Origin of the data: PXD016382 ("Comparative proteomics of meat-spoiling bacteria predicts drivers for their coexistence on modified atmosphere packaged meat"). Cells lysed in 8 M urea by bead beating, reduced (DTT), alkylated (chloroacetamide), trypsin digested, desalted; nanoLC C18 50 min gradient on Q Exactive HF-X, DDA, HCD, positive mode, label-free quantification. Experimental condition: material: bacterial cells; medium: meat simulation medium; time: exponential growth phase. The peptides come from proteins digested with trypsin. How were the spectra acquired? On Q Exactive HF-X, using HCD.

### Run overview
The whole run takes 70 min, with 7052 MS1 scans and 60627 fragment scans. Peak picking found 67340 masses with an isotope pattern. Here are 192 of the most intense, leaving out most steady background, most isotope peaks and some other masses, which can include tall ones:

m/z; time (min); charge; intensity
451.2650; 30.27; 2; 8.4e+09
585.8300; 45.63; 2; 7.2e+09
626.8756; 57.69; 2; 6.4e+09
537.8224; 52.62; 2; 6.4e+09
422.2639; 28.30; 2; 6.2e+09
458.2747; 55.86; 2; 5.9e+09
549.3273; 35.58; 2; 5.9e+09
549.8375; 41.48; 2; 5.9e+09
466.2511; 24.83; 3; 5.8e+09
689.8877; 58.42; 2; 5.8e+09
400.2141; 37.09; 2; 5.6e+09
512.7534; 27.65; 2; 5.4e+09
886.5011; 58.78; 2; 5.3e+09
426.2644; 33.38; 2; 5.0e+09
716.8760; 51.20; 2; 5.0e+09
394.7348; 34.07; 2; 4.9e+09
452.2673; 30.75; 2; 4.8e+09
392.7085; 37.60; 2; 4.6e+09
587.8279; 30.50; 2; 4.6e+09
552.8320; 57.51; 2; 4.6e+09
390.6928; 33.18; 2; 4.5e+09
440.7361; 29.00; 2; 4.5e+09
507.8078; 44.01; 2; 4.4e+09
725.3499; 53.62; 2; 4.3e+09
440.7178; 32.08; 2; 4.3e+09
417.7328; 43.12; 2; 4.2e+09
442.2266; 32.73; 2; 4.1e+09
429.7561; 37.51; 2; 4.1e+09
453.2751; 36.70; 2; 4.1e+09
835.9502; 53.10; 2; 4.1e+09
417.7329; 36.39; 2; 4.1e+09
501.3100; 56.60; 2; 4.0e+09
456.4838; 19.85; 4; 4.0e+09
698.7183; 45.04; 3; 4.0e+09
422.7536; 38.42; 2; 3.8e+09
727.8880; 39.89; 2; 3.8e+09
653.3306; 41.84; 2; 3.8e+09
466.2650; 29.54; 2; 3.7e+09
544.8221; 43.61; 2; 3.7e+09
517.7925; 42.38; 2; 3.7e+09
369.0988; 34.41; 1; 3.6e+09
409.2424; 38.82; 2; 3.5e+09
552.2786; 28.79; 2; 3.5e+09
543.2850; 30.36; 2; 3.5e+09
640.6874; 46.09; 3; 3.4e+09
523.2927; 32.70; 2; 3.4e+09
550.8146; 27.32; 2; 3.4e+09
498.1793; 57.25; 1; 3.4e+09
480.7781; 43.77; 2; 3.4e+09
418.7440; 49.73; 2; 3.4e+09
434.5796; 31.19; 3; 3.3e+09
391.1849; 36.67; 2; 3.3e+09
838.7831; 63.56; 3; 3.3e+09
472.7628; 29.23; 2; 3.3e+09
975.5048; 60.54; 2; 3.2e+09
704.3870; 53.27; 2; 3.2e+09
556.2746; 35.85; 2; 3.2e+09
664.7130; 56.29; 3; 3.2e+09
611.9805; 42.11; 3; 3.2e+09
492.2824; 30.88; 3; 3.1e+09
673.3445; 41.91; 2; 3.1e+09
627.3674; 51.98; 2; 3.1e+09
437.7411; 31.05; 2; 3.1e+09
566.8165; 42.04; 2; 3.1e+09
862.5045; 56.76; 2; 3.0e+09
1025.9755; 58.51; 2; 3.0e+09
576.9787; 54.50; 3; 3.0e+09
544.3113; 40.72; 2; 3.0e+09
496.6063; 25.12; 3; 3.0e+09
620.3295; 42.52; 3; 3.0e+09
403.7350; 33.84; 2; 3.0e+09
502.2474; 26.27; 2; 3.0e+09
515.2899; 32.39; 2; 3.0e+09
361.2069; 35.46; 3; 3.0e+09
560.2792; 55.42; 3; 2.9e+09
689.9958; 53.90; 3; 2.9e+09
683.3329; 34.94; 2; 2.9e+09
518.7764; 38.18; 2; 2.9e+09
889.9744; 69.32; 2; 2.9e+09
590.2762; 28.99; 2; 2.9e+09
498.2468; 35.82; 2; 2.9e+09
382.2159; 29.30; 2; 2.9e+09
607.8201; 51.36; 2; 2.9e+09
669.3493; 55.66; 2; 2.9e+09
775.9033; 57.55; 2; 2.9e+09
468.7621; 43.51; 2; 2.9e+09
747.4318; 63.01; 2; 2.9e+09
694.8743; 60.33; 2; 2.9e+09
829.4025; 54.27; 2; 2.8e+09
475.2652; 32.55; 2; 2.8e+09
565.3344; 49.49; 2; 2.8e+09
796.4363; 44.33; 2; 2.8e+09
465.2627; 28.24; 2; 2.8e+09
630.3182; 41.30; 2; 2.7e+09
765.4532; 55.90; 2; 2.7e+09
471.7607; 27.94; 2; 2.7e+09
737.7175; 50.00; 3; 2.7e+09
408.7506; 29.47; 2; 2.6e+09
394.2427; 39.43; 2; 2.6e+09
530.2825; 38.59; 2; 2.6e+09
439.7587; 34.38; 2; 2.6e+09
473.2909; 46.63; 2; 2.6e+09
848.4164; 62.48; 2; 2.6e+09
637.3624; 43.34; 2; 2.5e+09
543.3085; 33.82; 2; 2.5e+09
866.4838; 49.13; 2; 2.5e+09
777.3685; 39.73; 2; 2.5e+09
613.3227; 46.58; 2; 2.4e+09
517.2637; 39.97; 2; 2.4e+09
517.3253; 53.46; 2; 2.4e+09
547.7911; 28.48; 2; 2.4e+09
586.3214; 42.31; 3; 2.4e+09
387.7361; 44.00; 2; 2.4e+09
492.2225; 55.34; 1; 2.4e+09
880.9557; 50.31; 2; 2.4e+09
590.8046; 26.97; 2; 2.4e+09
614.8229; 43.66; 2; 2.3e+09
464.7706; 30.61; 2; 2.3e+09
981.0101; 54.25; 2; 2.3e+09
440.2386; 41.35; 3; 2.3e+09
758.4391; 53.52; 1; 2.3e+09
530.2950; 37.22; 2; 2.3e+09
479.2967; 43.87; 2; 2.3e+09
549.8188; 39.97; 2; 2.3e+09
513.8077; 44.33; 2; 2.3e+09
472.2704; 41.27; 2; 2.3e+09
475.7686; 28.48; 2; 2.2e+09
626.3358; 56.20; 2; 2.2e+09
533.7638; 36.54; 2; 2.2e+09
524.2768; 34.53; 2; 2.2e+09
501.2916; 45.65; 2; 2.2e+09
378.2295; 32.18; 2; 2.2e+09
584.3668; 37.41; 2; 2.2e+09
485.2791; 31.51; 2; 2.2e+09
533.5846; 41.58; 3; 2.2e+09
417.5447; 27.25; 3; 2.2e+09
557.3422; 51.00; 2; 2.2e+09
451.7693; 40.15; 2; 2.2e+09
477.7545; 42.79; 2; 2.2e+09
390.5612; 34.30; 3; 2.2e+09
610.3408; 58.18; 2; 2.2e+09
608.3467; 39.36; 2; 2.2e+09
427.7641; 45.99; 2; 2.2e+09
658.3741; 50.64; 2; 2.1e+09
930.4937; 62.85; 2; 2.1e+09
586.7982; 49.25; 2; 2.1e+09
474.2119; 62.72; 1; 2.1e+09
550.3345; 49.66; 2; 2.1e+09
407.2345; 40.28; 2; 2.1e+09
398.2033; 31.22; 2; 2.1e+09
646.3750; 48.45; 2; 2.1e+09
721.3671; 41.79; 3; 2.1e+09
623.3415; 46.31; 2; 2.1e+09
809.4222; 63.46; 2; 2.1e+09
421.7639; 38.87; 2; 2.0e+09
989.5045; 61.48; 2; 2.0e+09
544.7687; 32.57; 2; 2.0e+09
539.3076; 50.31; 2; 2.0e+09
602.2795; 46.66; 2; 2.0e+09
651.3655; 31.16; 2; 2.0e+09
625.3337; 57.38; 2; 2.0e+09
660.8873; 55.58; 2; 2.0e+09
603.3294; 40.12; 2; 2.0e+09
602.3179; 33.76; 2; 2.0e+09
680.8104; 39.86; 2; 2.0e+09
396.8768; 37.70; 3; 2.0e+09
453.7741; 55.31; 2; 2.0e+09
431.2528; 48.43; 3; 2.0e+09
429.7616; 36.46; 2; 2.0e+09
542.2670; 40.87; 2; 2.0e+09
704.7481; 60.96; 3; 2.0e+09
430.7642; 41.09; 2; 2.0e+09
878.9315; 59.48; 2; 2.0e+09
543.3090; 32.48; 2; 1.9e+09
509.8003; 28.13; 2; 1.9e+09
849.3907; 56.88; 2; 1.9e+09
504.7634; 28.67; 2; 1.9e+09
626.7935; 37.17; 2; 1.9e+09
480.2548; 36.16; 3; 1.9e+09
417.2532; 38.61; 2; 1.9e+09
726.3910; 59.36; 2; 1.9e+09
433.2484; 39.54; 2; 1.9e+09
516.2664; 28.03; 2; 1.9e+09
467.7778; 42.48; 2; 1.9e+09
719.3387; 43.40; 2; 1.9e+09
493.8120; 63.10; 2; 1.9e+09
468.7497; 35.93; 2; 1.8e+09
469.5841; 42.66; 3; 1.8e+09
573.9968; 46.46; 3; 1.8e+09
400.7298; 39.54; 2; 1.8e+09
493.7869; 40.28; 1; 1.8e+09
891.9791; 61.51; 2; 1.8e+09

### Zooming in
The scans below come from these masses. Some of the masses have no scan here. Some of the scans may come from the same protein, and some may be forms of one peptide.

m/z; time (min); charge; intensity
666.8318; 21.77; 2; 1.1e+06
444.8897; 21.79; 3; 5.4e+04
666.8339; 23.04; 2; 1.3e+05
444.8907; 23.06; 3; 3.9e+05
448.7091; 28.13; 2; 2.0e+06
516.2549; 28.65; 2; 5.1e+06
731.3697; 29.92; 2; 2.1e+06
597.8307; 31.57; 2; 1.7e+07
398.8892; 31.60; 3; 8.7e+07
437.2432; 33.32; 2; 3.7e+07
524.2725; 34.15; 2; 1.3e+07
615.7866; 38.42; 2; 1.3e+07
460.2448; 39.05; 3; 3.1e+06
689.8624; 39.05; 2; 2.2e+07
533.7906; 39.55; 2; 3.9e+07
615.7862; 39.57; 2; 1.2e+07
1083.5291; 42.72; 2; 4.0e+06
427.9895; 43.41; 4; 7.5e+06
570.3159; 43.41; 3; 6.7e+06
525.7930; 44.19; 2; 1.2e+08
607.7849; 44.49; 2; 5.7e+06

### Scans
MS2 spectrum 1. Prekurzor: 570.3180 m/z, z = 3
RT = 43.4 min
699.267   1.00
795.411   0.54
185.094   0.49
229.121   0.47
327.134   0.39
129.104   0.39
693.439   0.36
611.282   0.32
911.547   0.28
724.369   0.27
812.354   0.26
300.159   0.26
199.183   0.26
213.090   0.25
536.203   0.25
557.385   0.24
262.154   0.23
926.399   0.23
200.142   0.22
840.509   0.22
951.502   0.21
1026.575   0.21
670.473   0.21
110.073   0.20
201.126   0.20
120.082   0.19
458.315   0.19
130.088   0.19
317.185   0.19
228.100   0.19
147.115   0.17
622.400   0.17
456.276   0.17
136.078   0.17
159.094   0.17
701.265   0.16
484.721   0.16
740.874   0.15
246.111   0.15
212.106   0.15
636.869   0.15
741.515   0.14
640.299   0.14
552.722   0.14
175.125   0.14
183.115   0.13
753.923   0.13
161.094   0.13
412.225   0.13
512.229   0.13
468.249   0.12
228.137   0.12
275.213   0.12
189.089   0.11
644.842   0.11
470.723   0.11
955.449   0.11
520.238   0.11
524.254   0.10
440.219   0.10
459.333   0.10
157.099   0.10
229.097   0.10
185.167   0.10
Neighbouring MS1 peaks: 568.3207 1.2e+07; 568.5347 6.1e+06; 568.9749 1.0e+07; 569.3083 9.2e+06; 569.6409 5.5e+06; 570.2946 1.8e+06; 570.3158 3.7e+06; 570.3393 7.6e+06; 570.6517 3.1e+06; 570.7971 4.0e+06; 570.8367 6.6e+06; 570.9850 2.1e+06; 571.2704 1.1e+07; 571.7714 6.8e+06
Likeliest peptide: TTAYHEAGHALVGLIR (0.90)
Identified fragments: 458.315 = y4, 557.385 = y5, 670.473 = y6, 741.515 = y7, 636.869 = y12++, 753.923 = y14++, 484.721 = b9++, 520.238 = b10++, 185.094 = b2-H2O, 110.073 = immonium H, 136.078 = immonium Y
Probably co-isolated: TSGVAISFDSR [z=2] - 189.089 = b2, 246.111 = b3, 262.154 = y2, 524.254 = y4, 611.282 = y5, 724.369 = y6, 795.411 = y7, 951.502 = y9

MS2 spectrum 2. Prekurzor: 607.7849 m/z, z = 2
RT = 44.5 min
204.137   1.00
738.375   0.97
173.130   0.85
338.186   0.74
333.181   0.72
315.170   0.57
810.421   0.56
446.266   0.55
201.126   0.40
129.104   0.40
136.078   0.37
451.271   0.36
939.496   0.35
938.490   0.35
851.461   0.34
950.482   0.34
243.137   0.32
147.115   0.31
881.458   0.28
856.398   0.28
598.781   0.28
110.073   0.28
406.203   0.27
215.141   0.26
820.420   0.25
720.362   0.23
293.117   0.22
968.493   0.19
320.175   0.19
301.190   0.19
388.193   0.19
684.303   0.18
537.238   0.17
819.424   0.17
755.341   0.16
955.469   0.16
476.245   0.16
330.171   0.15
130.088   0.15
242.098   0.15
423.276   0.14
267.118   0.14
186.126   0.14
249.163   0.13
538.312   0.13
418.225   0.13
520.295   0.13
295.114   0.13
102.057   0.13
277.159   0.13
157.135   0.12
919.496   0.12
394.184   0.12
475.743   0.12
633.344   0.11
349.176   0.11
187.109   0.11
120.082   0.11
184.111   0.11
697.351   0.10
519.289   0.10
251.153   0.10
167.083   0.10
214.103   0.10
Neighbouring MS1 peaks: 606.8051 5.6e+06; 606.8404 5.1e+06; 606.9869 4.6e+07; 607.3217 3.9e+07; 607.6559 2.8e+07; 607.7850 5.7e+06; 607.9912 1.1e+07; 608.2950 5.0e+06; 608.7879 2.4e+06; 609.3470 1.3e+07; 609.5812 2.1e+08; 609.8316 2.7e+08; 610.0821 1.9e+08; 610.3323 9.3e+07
Likeliest peptide: QMVTAFGMSDK (0.90)
Identified fragments: 147.115 = y1, 349.176 = y3, 537.238 = y5, 684.303 = y6, 755.341 = y7, 856.398 = y8, 955.469 = y9, 129.104 = y1-H2O, 130.088 = y1-NH3, 242.098 = b2-H2O, 598.781 = parent-H2O++, 120.082 = immonium F
Probably co-isolated: LSHISTGGGASLEYLEGK [z=3] - 201.126 = b2, 204.137 = y2, 333.181 = y3, 338.186 = b3, 446.266 = y4, 451.271 = b4, 738.375 = y6, 810.421 = b9, 851.461 = y7, 881.458 = b10, 938.490 = y8, 968.493 = b11

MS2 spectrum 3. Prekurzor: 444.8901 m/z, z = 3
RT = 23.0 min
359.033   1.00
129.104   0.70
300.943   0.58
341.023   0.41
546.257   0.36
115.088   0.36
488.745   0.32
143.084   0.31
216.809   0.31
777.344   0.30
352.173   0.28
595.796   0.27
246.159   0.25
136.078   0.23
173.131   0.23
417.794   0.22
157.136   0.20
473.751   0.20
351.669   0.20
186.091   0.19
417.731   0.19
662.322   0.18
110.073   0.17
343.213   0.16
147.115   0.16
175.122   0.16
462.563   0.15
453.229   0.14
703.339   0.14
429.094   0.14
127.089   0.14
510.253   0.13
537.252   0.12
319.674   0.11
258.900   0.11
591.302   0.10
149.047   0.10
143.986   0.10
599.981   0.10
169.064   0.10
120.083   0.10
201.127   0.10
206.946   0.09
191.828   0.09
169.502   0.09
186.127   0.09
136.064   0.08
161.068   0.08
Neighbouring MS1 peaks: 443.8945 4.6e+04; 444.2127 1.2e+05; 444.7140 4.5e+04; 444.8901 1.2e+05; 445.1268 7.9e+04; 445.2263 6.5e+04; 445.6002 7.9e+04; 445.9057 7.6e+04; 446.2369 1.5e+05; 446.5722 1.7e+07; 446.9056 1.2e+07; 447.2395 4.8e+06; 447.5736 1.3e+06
Likeliest peptide: AAVDAKDSEAEAR (0.99)
Identified fragments: 175.122 = y1, 246.159 = y2, 662.322 = y6, 777.344 = y7, 453.229 = y8++, 488.745 = y9++, 546.257 = y10++, 595.796 = y11++, 143.084 = b2, 537.252 = y10-H2O++, 115.088 = a2

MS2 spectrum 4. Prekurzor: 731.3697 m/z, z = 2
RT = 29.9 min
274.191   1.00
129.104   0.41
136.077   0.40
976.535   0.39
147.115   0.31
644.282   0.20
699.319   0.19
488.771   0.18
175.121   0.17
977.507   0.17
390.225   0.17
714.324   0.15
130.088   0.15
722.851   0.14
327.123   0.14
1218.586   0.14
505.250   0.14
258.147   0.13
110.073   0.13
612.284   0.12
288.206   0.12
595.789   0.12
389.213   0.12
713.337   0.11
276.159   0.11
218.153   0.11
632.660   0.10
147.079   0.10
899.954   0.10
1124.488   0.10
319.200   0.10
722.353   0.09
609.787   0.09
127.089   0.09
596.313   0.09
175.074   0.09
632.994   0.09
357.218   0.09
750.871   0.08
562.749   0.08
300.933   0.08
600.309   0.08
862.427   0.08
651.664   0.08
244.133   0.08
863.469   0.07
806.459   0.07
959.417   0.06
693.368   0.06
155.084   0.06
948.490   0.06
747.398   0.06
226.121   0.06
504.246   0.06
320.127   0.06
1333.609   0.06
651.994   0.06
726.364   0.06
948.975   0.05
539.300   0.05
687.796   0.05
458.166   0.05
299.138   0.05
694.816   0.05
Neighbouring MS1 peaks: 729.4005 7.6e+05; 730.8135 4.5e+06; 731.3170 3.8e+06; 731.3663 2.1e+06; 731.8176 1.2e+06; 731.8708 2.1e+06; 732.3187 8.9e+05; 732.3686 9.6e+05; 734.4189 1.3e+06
Likeliest peptide: KDIQDN[+0.9840]DELATAK (0.98)
Identified fragments: 147.115 = y1, 218.153 = y2, 319.200 = y3, 747.398 = y7, 862.427 = y8, 244.133 = b2, 357.218 = b3, 600.309 = b5, 129.104 = y1-H2O, 130.088 = y1-NH3, 226.121 = b2-H2O, 722.851 = parent-NH3++

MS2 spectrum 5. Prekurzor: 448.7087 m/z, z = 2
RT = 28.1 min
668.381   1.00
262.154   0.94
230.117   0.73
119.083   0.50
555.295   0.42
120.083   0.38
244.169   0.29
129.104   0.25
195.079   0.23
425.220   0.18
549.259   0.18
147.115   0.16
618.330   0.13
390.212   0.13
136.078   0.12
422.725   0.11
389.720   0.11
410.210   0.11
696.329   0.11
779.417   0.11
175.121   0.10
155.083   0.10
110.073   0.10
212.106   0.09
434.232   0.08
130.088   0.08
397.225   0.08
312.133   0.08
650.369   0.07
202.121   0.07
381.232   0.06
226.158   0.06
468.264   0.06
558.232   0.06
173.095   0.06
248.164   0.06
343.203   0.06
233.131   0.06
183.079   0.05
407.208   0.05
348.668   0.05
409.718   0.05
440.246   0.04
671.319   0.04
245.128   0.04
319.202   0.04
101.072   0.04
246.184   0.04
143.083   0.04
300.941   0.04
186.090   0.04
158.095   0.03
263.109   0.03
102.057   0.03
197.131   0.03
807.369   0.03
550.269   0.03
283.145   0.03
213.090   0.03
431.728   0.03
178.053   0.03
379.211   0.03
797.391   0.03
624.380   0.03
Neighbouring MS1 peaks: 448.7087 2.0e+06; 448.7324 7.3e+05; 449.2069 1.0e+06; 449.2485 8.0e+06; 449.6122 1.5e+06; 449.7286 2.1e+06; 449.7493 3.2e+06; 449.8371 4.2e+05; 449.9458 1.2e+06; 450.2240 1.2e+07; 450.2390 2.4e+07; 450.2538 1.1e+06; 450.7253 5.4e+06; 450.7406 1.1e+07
Likeliest peptide: EAFDDATK (0.99)
Identified fragments: 147.115 = y1, 248.164 = y2, 319.202 = y3, 434.232 = y4, 549.259 = y5, 696.329 = y6, 348.668 = y6++, 129.104 = y1-H2O, 130.088 = y1-NH3, 183.079 = b2-H2O, 102.057 = a1, 173.095 = a2, 120.083 = immonium F

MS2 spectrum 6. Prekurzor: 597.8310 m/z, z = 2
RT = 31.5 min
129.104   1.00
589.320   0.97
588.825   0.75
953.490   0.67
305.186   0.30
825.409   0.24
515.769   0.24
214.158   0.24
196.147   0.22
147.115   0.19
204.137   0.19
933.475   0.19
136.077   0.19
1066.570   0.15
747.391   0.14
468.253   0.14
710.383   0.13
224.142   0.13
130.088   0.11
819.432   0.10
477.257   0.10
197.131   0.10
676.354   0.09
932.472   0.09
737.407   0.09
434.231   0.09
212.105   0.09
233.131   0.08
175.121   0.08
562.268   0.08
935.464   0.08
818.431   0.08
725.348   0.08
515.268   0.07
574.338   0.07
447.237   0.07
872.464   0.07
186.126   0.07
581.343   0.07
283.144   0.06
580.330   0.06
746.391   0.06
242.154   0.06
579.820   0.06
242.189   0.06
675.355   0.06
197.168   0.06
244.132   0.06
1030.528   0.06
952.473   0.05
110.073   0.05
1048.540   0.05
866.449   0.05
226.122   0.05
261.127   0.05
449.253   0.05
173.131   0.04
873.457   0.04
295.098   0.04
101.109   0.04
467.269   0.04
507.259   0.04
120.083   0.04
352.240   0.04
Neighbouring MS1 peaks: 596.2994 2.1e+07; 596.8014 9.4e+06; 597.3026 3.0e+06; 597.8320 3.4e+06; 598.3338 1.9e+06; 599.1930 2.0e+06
Likeliest peptide: QIKDIYETGK (0.99)
Identified fragments: 147.115 = y1, 204.137 = y2, 305.186 = y3, 434.231 = y4, 710.383 = y6, 825.409 = y7, 477.257 = y8++, 242.154 = b2, 1048.540 = b9, 129.104 = y1-H2O, 130.088 = y1-NH3, 186.126 = y2-H2O, 224.142 = b2-H2O, 352.240 = b3-H2O, 467.269 = b4-H2O, 468.253 = b4-NH3, 581.343 = b5-NH3, 872.464 = b7-H2O, 873.457 = b7-NH3, 1030.528 = b9-H2O, 515.769 = b9-H2O++, 214.158 = a2, 588.825 = parent-H2O++, 589.320 = parent-NH3++, 242.189 = IK internal, 244.132 = KD internal, 101.109 = immonium K, 136.077 = immonium Y
Probably co-isolated: YPNAAIDSQGR [z=2] - 175.121 = y1, 261.127 = b2, 447.237 = y4, 562.268 = y5, 675.355 = y6, 746.391 = y7

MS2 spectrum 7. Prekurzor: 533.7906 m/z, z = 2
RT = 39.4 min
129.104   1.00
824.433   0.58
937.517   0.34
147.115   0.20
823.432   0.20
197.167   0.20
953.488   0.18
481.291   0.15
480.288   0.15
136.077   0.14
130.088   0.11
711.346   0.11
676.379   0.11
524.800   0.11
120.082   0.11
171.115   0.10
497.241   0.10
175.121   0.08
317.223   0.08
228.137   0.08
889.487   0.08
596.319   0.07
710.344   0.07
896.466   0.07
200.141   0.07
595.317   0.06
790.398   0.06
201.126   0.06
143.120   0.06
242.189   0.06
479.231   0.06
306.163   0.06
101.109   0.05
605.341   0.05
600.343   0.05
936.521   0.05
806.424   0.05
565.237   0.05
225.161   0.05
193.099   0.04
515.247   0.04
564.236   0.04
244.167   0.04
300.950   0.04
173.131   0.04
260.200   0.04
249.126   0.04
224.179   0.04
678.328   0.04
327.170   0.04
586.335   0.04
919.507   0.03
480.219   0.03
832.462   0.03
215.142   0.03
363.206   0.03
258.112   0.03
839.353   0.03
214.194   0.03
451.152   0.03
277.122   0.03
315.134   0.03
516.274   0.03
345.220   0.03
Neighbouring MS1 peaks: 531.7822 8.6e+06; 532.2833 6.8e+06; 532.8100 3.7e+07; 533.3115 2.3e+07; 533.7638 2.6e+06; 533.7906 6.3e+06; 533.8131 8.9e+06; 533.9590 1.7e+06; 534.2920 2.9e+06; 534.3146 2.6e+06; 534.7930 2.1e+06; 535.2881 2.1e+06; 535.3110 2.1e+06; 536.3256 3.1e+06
Likeliest peptide: IGGYALM[+15.9949]TPK (0.99)
Identified fragments: 147.115 = y1, 244.167 = y2, 345.220 = y3, 605.341 = y5, 676.379 = y6, 896.466 = y8, 953.488 = y9, 171.115 = b2, 228.137 = b3, 129.104 = y1-H2O, 130.088 = y1-NH3, 832.462 = y8-CH4SO, 889.487 = y9-CH4SO, 143.120 = a2, 200.141 = a3, 101.109 = immonium K, 136.077 = immonium Y
Probably co-isolated: KILDDYGLK [z=2] - 242.189 = b2, 260.200 = y2, 317.223 = y3, 480.288 = y4, 595.317 = y5, 710.344 = y6, 823.432 = y7, 936.521 = y8

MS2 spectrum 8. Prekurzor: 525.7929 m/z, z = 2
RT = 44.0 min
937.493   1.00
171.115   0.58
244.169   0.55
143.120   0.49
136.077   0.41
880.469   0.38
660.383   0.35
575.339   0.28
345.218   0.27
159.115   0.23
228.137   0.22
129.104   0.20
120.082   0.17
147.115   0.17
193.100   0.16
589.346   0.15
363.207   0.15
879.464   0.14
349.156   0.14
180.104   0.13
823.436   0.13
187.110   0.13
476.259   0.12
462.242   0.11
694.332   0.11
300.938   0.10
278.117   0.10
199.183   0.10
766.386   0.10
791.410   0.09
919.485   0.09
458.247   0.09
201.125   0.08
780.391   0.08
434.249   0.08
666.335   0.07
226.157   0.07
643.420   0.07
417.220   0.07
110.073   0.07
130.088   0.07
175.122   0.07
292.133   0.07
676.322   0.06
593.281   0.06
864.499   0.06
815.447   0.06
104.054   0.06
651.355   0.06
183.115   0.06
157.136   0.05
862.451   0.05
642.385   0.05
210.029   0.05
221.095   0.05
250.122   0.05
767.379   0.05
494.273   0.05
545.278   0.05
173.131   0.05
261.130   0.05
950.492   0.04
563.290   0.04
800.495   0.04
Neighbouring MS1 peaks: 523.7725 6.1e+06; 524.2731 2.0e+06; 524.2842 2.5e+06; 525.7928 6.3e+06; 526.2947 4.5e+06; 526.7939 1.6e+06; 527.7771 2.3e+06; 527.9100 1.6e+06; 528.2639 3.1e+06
Relative to scan 7, this peptide measures about 16.00 Da lighter. Shared peaks include scan 7's b2, b3, y1, y2 and y3. Shifted by that mass: that scan's y5 to 589.346, y6 to 660.383, y8 to 880.469, y9 to 937.493.
Likeliest peptide: IGGYALMTPK (0.99)
Identified fragments: 147.115 = y1, 244.169 = y2, 345.218 = y3, 476.259 = y4, 589.346 = y5, 660.383 = y6, 880.469 = y8, 937.493 = y9, 171.115 = b2, 228.137 = b3, 462.242 = b5, 129.104 = y1-H2O, 130.088 = y1-NH3, 226.157 = y2-H2O, 458.247 = y4-H2O, 919.485 = y9-H2O, 143.120 = a2, 193.100 = GY-CO internal, 221.095 = GY internal, 278.117 = GGY internal, 292.133 = GYA internal, 349.156 = GGYA internal, 417.220 = ALMT internal, 104.054 = immonium M, 136.077 = immonium Y

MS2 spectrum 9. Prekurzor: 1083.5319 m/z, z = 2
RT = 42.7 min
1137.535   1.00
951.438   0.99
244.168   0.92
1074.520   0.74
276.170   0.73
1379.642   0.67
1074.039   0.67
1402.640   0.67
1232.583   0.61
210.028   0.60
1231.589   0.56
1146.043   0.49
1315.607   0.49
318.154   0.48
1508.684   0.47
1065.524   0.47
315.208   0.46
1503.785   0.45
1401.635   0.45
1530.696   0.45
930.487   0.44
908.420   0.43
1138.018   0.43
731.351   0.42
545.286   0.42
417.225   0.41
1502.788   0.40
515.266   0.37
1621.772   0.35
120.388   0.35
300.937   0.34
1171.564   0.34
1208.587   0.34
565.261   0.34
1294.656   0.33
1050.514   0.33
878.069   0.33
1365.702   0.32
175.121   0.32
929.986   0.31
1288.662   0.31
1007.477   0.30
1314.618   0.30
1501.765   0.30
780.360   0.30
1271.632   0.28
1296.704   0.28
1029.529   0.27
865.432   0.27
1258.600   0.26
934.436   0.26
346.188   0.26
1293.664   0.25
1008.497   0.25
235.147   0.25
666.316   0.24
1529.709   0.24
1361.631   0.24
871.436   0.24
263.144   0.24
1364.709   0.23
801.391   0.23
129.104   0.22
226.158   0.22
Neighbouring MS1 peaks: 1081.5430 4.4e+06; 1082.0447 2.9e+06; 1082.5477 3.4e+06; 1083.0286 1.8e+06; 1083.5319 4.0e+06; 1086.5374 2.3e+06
Likeliest peptide: LGM[+15.9949]VQLEGNASVGYGEQAGNR (0.99)
Identified fragments: 175.121 = y1, 346.188 = y3, 545.286 = y5, 731.351 = y7, 951.438 = y9, 1050.514 = y10, 1137.535 = y11, 1208.587 = y12, 1379.642 = y14, 1508.684 = y15, 318.154 = b3, 417.225 = b4, 1029.529 = b10, 1621.772 = b16, 1361.631 = y14-H2O, 1074.520 = parent-H2O++

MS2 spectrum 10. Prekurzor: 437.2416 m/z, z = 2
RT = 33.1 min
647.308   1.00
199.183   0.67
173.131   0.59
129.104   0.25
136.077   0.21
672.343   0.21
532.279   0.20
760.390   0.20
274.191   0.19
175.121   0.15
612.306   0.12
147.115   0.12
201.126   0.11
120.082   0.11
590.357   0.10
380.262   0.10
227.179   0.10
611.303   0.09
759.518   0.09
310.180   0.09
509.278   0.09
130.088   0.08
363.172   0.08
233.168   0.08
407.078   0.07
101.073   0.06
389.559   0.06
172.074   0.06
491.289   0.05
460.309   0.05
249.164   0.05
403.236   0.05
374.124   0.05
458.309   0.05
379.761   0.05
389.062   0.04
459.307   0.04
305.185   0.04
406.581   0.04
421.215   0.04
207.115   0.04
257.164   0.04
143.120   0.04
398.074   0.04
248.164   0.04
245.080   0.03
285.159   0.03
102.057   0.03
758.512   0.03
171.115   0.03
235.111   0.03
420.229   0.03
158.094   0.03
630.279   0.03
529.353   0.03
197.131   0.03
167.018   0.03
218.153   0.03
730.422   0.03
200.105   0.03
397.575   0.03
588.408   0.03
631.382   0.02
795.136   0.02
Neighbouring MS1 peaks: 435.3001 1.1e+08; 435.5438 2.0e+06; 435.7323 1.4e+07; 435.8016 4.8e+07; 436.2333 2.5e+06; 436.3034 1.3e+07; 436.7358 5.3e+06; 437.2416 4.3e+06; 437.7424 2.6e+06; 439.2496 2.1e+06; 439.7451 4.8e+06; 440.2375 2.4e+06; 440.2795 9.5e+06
Likeliest peptide: LIDEEVR (0.50) or LLDEEVR (0.50)
These differ only by I and L, which have the same mass.
Identified fragments (first sequence): 175.121 = y1, 274.191 = y2, 403.236 = y3, 532.279 = y4, 647.308 = y5, 760.390 = y6, 227.179 = b2, 158.094 = y1-NH3, 257.164 = y2-NH3, 630.279 = y5-NH3, 199.183 = a2, 245.080 = DE internal, 374.124 = DEE internal, 102.057 = immonium E
Probably co-isolated: NGIVSVSAK [z=2] - 147.115 = y1, 172.074 = b2, 218.153 = y2, 285.159 = b3, 305.185 = y3, 491.289 = y5, 590.357 = y6

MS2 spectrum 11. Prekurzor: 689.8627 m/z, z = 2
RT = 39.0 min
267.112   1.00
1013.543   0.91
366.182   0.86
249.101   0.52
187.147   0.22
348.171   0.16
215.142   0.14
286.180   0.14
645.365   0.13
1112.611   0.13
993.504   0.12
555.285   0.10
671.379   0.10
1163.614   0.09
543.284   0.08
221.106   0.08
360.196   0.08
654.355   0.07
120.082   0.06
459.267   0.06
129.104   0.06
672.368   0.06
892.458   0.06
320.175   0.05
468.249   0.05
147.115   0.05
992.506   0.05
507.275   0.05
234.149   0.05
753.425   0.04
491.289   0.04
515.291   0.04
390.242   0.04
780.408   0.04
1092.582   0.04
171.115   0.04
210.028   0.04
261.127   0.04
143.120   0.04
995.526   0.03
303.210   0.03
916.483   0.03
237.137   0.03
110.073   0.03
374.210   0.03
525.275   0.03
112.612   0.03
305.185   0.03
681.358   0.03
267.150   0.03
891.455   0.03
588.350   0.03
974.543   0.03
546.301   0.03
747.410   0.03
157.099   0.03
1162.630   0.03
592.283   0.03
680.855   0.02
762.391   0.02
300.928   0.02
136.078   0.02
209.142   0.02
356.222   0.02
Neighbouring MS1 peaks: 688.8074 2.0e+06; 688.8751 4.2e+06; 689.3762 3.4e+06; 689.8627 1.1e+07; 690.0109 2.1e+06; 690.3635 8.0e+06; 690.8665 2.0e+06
Likeliest peptide: EHVPYVVSYASK (0.99)
Identified fragments: 147.115 = y1, 234.149 = y2, 305.185 = y3, 468.249 = y4, 555.285 = y5, 654.355 = y6, 753.425 = y7, 916.483 = y8, 1013.543 = y9, 507.275 = y9++, 1112.611 = y10, 267.112 = b2, 366.182 = b3, 129.104 = y1-H2O, 995.526 = y9-H2O, 249.101 = b2-H2O, 348.171 = b3-H2O, 680.855 = parent-H2O++, 209.142 = HV-CO internal, 237.137 = HV internal, 261.127 = PY internal, 286.180 = VVS internal, 360.196 = VPY internal, 459.267 = VPYV internal, 546.301 = PYVVS internal, 110.073 = immonium H, 136.078 = immonium Y, 681.358 = parent-H2O++ M+1

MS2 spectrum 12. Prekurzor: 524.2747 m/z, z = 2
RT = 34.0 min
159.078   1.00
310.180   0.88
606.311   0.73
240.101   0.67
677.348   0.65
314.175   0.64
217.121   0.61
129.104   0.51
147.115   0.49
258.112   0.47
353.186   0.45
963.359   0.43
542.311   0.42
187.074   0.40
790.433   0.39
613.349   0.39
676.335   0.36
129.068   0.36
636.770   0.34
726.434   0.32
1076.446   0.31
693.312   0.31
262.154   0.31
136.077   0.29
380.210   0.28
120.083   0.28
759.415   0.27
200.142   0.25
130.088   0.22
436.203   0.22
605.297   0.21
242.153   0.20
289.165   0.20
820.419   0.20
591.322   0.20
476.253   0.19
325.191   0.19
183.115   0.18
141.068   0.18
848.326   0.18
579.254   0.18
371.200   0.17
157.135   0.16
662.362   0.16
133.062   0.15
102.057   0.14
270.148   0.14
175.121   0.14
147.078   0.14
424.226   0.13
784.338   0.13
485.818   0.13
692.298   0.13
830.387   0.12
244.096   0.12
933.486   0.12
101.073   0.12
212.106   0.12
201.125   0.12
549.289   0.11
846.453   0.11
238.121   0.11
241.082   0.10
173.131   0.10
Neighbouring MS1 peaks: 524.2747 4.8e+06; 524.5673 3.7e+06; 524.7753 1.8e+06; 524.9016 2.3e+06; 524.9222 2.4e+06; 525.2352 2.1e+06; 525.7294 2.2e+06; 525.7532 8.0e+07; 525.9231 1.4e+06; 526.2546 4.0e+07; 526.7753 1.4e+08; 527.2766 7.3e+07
Likeliest peptide: EQLAGLM[+15.9949]GGR (0.99)
Identified fragments: 175.121 = y1, 289.165 = y3, 436.203 = y4, 549.289 = y5, 606.311 = y6, 677.348 = y7, 790.433 = y8, 258.112 = b2, 371.200 = b3, 542.311 = y6-CH4SO, 613.349 = y7-CH4SO, 726.434 = y8-CH4SO, 240.101 = b2-H2O, 241.082 = b2-NH3, 353.186 = b3-H2O, 424.226 = b4-H2O, 102.057 = a1, 242.153 = LAG internal, 101.073 = immonium Q

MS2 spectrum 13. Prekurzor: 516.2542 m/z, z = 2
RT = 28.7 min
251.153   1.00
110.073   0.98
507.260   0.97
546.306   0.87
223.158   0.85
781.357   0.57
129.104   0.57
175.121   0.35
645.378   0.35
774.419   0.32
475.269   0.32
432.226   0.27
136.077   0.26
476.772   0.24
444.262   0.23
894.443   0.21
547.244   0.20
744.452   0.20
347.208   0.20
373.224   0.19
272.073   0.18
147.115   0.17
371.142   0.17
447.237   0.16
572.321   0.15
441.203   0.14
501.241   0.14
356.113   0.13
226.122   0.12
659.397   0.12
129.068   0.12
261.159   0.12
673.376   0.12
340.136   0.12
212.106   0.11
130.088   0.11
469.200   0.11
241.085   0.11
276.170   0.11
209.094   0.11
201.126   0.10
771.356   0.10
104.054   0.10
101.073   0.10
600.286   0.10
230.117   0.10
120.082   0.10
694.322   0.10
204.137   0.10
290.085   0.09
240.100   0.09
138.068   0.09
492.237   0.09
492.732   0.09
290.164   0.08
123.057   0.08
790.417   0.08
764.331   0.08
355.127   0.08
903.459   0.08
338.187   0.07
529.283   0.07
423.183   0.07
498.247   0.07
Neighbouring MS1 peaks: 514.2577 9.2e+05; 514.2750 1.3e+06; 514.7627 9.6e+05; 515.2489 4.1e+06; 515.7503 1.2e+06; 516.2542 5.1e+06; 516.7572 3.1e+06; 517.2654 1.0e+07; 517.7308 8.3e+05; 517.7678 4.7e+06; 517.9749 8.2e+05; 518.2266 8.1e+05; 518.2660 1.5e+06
Likeliest peptide: HLSFN[+0.9840]GNNK (0.99)
Identified fragments: 147.115 = y1, 261.159 = y2, 432.226 = y4, 694.322 = y6, 781.357 = y7, 894.443 = y8, 251.153 = b2, 338.187 = b3, 600.286 = b5, 771.356 = b7, 129.104 = y1-H2O, 130.088 = y1-NH3, 764.331 = y7-NH3, 223.158 = a2, 110.073 = immonium H, 120.082 = immonium F

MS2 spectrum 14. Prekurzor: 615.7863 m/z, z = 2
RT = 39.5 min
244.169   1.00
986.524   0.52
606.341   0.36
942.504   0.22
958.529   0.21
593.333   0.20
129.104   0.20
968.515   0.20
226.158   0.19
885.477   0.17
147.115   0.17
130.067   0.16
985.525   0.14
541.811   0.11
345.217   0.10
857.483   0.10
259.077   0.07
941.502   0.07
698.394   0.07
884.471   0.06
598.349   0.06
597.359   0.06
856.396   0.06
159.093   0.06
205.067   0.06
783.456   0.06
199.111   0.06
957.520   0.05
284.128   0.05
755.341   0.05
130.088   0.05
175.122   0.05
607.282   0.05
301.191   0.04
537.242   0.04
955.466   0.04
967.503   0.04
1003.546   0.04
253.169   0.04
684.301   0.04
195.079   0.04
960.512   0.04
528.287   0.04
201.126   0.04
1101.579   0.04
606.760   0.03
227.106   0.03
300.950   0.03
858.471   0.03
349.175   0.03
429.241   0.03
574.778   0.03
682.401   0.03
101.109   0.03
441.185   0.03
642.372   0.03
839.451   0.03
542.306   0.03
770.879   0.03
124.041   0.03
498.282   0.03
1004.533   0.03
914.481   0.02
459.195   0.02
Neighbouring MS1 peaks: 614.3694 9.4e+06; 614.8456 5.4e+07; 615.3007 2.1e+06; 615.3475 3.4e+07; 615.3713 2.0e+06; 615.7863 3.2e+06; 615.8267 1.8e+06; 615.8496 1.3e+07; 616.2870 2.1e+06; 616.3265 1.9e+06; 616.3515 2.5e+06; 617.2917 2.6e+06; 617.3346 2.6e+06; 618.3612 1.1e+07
Against scan 2, this peptide measures about 16.00 Da heavier. Recurring here: scan 2's y1, y3, y5, y7, y8 and y9.
Likeliest peptide: QM[+15.9949]VTAFGMSDK (0.90)
Identified fragments: 147.115 = y1, 349.175 = y3, 537.242 = y5, 755.341 = y7, 856.396 = y8, 955.466 = y9, 129.104 = y1-H2O, 130.088 = y1-NH3, 259.077 = b2-NH3, 459.195 = b4-NH3, 101.109 = immonium K

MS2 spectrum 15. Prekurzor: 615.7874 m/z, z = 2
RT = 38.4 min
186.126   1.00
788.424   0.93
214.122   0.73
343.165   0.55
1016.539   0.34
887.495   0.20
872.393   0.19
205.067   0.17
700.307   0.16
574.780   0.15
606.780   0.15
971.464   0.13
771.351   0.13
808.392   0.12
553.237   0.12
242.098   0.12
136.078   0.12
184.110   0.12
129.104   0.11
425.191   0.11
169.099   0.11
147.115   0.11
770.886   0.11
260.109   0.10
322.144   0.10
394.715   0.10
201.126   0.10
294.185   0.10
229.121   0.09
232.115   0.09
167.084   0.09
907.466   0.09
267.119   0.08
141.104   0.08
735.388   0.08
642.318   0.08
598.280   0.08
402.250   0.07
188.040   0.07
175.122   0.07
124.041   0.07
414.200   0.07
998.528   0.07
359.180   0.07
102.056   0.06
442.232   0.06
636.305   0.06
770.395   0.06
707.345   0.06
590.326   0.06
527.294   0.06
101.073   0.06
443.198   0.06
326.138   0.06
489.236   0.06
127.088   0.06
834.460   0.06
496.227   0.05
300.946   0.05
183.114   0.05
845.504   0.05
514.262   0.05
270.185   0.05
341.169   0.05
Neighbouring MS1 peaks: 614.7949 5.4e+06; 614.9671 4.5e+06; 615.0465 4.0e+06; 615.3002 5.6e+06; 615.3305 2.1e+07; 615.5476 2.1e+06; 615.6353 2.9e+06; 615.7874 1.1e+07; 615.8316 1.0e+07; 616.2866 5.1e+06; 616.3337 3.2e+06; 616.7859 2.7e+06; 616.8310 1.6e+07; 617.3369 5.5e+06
Compared with scan 2, the neutral mass is about 16.01 Da heavier. Shared peaks include that scan's y1. Shifted by that mass: that scan's y5 to 553.237, y6 to 700.307, y7 to 771.351, y8 to 872.393, y9 to 971.464.
Likeliest peptide: QMVTAFGM[+15.9949]SDK (0.99)
Identified fragments: 147.115 = y1, 553.237 = y5, 700.307 = y6, 771.351 = y7, 872.393 = y8, 971.464 = y9, 260.109 = b2, 359.180 = b3, 129.104 = y1-H2O, 489.236 = y5-CH4SO, 636.305 = y6-CH4SO, 707.345 = y7-CH4SO, 808.392 = y8-CH4SO, 907.466 = y9-CH4SO, 242.098 = b2-H2O, 341.169 = b3-H2O, 443.198 = b4-NH3, 101.073 = a1, 232.115 = a2, 606.780 = parent-H2O++
Probably co-isolated: NVEVPTSQLDK [z=2] - 214.122 = b2, 343.165 = b3, 442.232 = b4, 590.326 = y5, 788.424 = y7, 887.495 = y8, 1016.539 = y9

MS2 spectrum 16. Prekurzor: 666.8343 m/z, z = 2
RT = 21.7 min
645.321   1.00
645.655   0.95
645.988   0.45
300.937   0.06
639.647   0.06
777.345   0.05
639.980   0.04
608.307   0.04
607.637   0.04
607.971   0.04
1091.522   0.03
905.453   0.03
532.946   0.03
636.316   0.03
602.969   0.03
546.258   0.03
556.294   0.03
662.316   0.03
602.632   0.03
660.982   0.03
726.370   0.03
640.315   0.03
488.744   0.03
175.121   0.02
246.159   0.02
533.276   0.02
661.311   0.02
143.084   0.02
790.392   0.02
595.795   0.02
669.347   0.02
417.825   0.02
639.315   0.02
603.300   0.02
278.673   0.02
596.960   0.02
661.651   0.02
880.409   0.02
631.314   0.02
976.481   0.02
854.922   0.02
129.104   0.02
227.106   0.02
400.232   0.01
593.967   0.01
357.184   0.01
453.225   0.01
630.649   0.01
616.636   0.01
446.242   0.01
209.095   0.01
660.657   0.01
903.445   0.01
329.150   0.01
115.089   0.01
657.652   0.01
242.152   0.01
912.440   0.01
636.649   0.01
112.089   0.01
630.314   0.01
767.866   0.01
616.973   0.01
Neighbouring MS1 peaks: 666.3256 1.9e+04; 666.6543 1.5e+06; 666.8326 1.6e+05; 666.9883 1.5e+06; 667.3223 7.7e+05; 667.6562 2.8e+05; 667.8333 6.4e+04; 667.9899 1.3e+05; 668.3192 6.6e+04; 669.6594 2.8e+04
Same neutral mass as scan 3, in a different charge state. Shared peaks include scan 3's y1, y2, y6, y7, y8++, y9++, y10++ and y11++.
Likeliest peptide: AAVDAKDSEAEAR (0.90)
Identified fragments: 175.121 = y1, 246.159 = y2, 446.242 = y4, 662.316 = y6, 777.345 = y7, 453.225 = y8++, 976.481 = y9, 488.744 = y9++, 546.258 = y10++, 595.795 = y11++, 631.314 = y12++, 143.084 = b2, 242.152 = b3, 357.184 = b4, 115.089 = a2, 112.089 = immonium R-NH3

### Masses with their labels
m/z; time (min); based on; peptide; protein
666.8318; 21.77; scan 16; AAVDAKDSEAEAR; ftsH
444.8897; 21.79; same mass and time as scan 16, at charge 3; AAVDAKDSEAEAR; ftsH
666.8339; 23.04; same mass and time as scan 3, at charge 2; AAVDAKDSEAEAR; ftsH
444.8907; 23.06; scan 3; AAVDAKDSEAEAR; ftsH
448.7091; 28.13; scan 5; EAFDDATK; ftsH
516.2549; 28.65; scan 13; HLSFN[+0.9840]GNNK; lysA
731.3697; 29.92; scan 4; KDIQDN[+0.9840]DELATAK; ftsH
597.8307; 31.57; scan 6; QIKDIYETGK; ftsH
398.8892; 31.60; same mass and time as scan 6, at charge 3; QIKDIYETGK; ftsH
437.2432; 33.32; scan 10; LIDEEVR (I or L uncertain); ftsH
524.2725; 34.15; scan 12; EQLAGLM[+15.9949]GGR; ftsH
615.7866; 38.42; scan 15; QMVTAFGM[+15.9949]SDK; ftsH
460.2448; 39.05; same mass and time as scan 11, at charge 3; EHVPYVVSYASK; lysA
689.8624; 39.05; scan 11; EHVPYVVSYASK; lysA
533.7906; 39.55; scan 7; IGGYALM[+15.9949]TPK; ftsH
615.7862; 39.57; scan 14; QM[+15.9949]VTAFGMSDK; ftsH
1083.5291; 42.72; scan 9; LGM[+15.9949]VQLEGNASVGYGEQAGNR; ftsH
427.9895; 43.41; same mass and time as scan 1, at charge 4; TTAYHEAGHALVGLIR; ftsH
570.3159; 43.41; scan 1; TTAYHEAGHALVGLIR; ftsH
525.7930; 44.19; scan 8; IGGYALMTPK; ftsH
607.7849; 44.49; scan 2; QMVTAFGMSDK; ftsH

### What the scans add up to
- Scans 1, 2, 3, 4, 5, 6, 7, 8, 9, 10, 12, 14, 15 and 16: 10 peptides of ATP-dependent zinc metalloprotease FtsH (ftsH, A0AB35G1V3). These scans cover residues 445-460, 477-486, 499-508, 535-566, 575-581, 586-593, 619-628, 632-644 and 651-663 of its 694 residues.
- Scans 11 and 13: 2 peptides of Diaminopimelate decarboxylase (lysA, A0ABS7V2J7). These scans cover residues 51-62 and 100-108 of its 432 residues.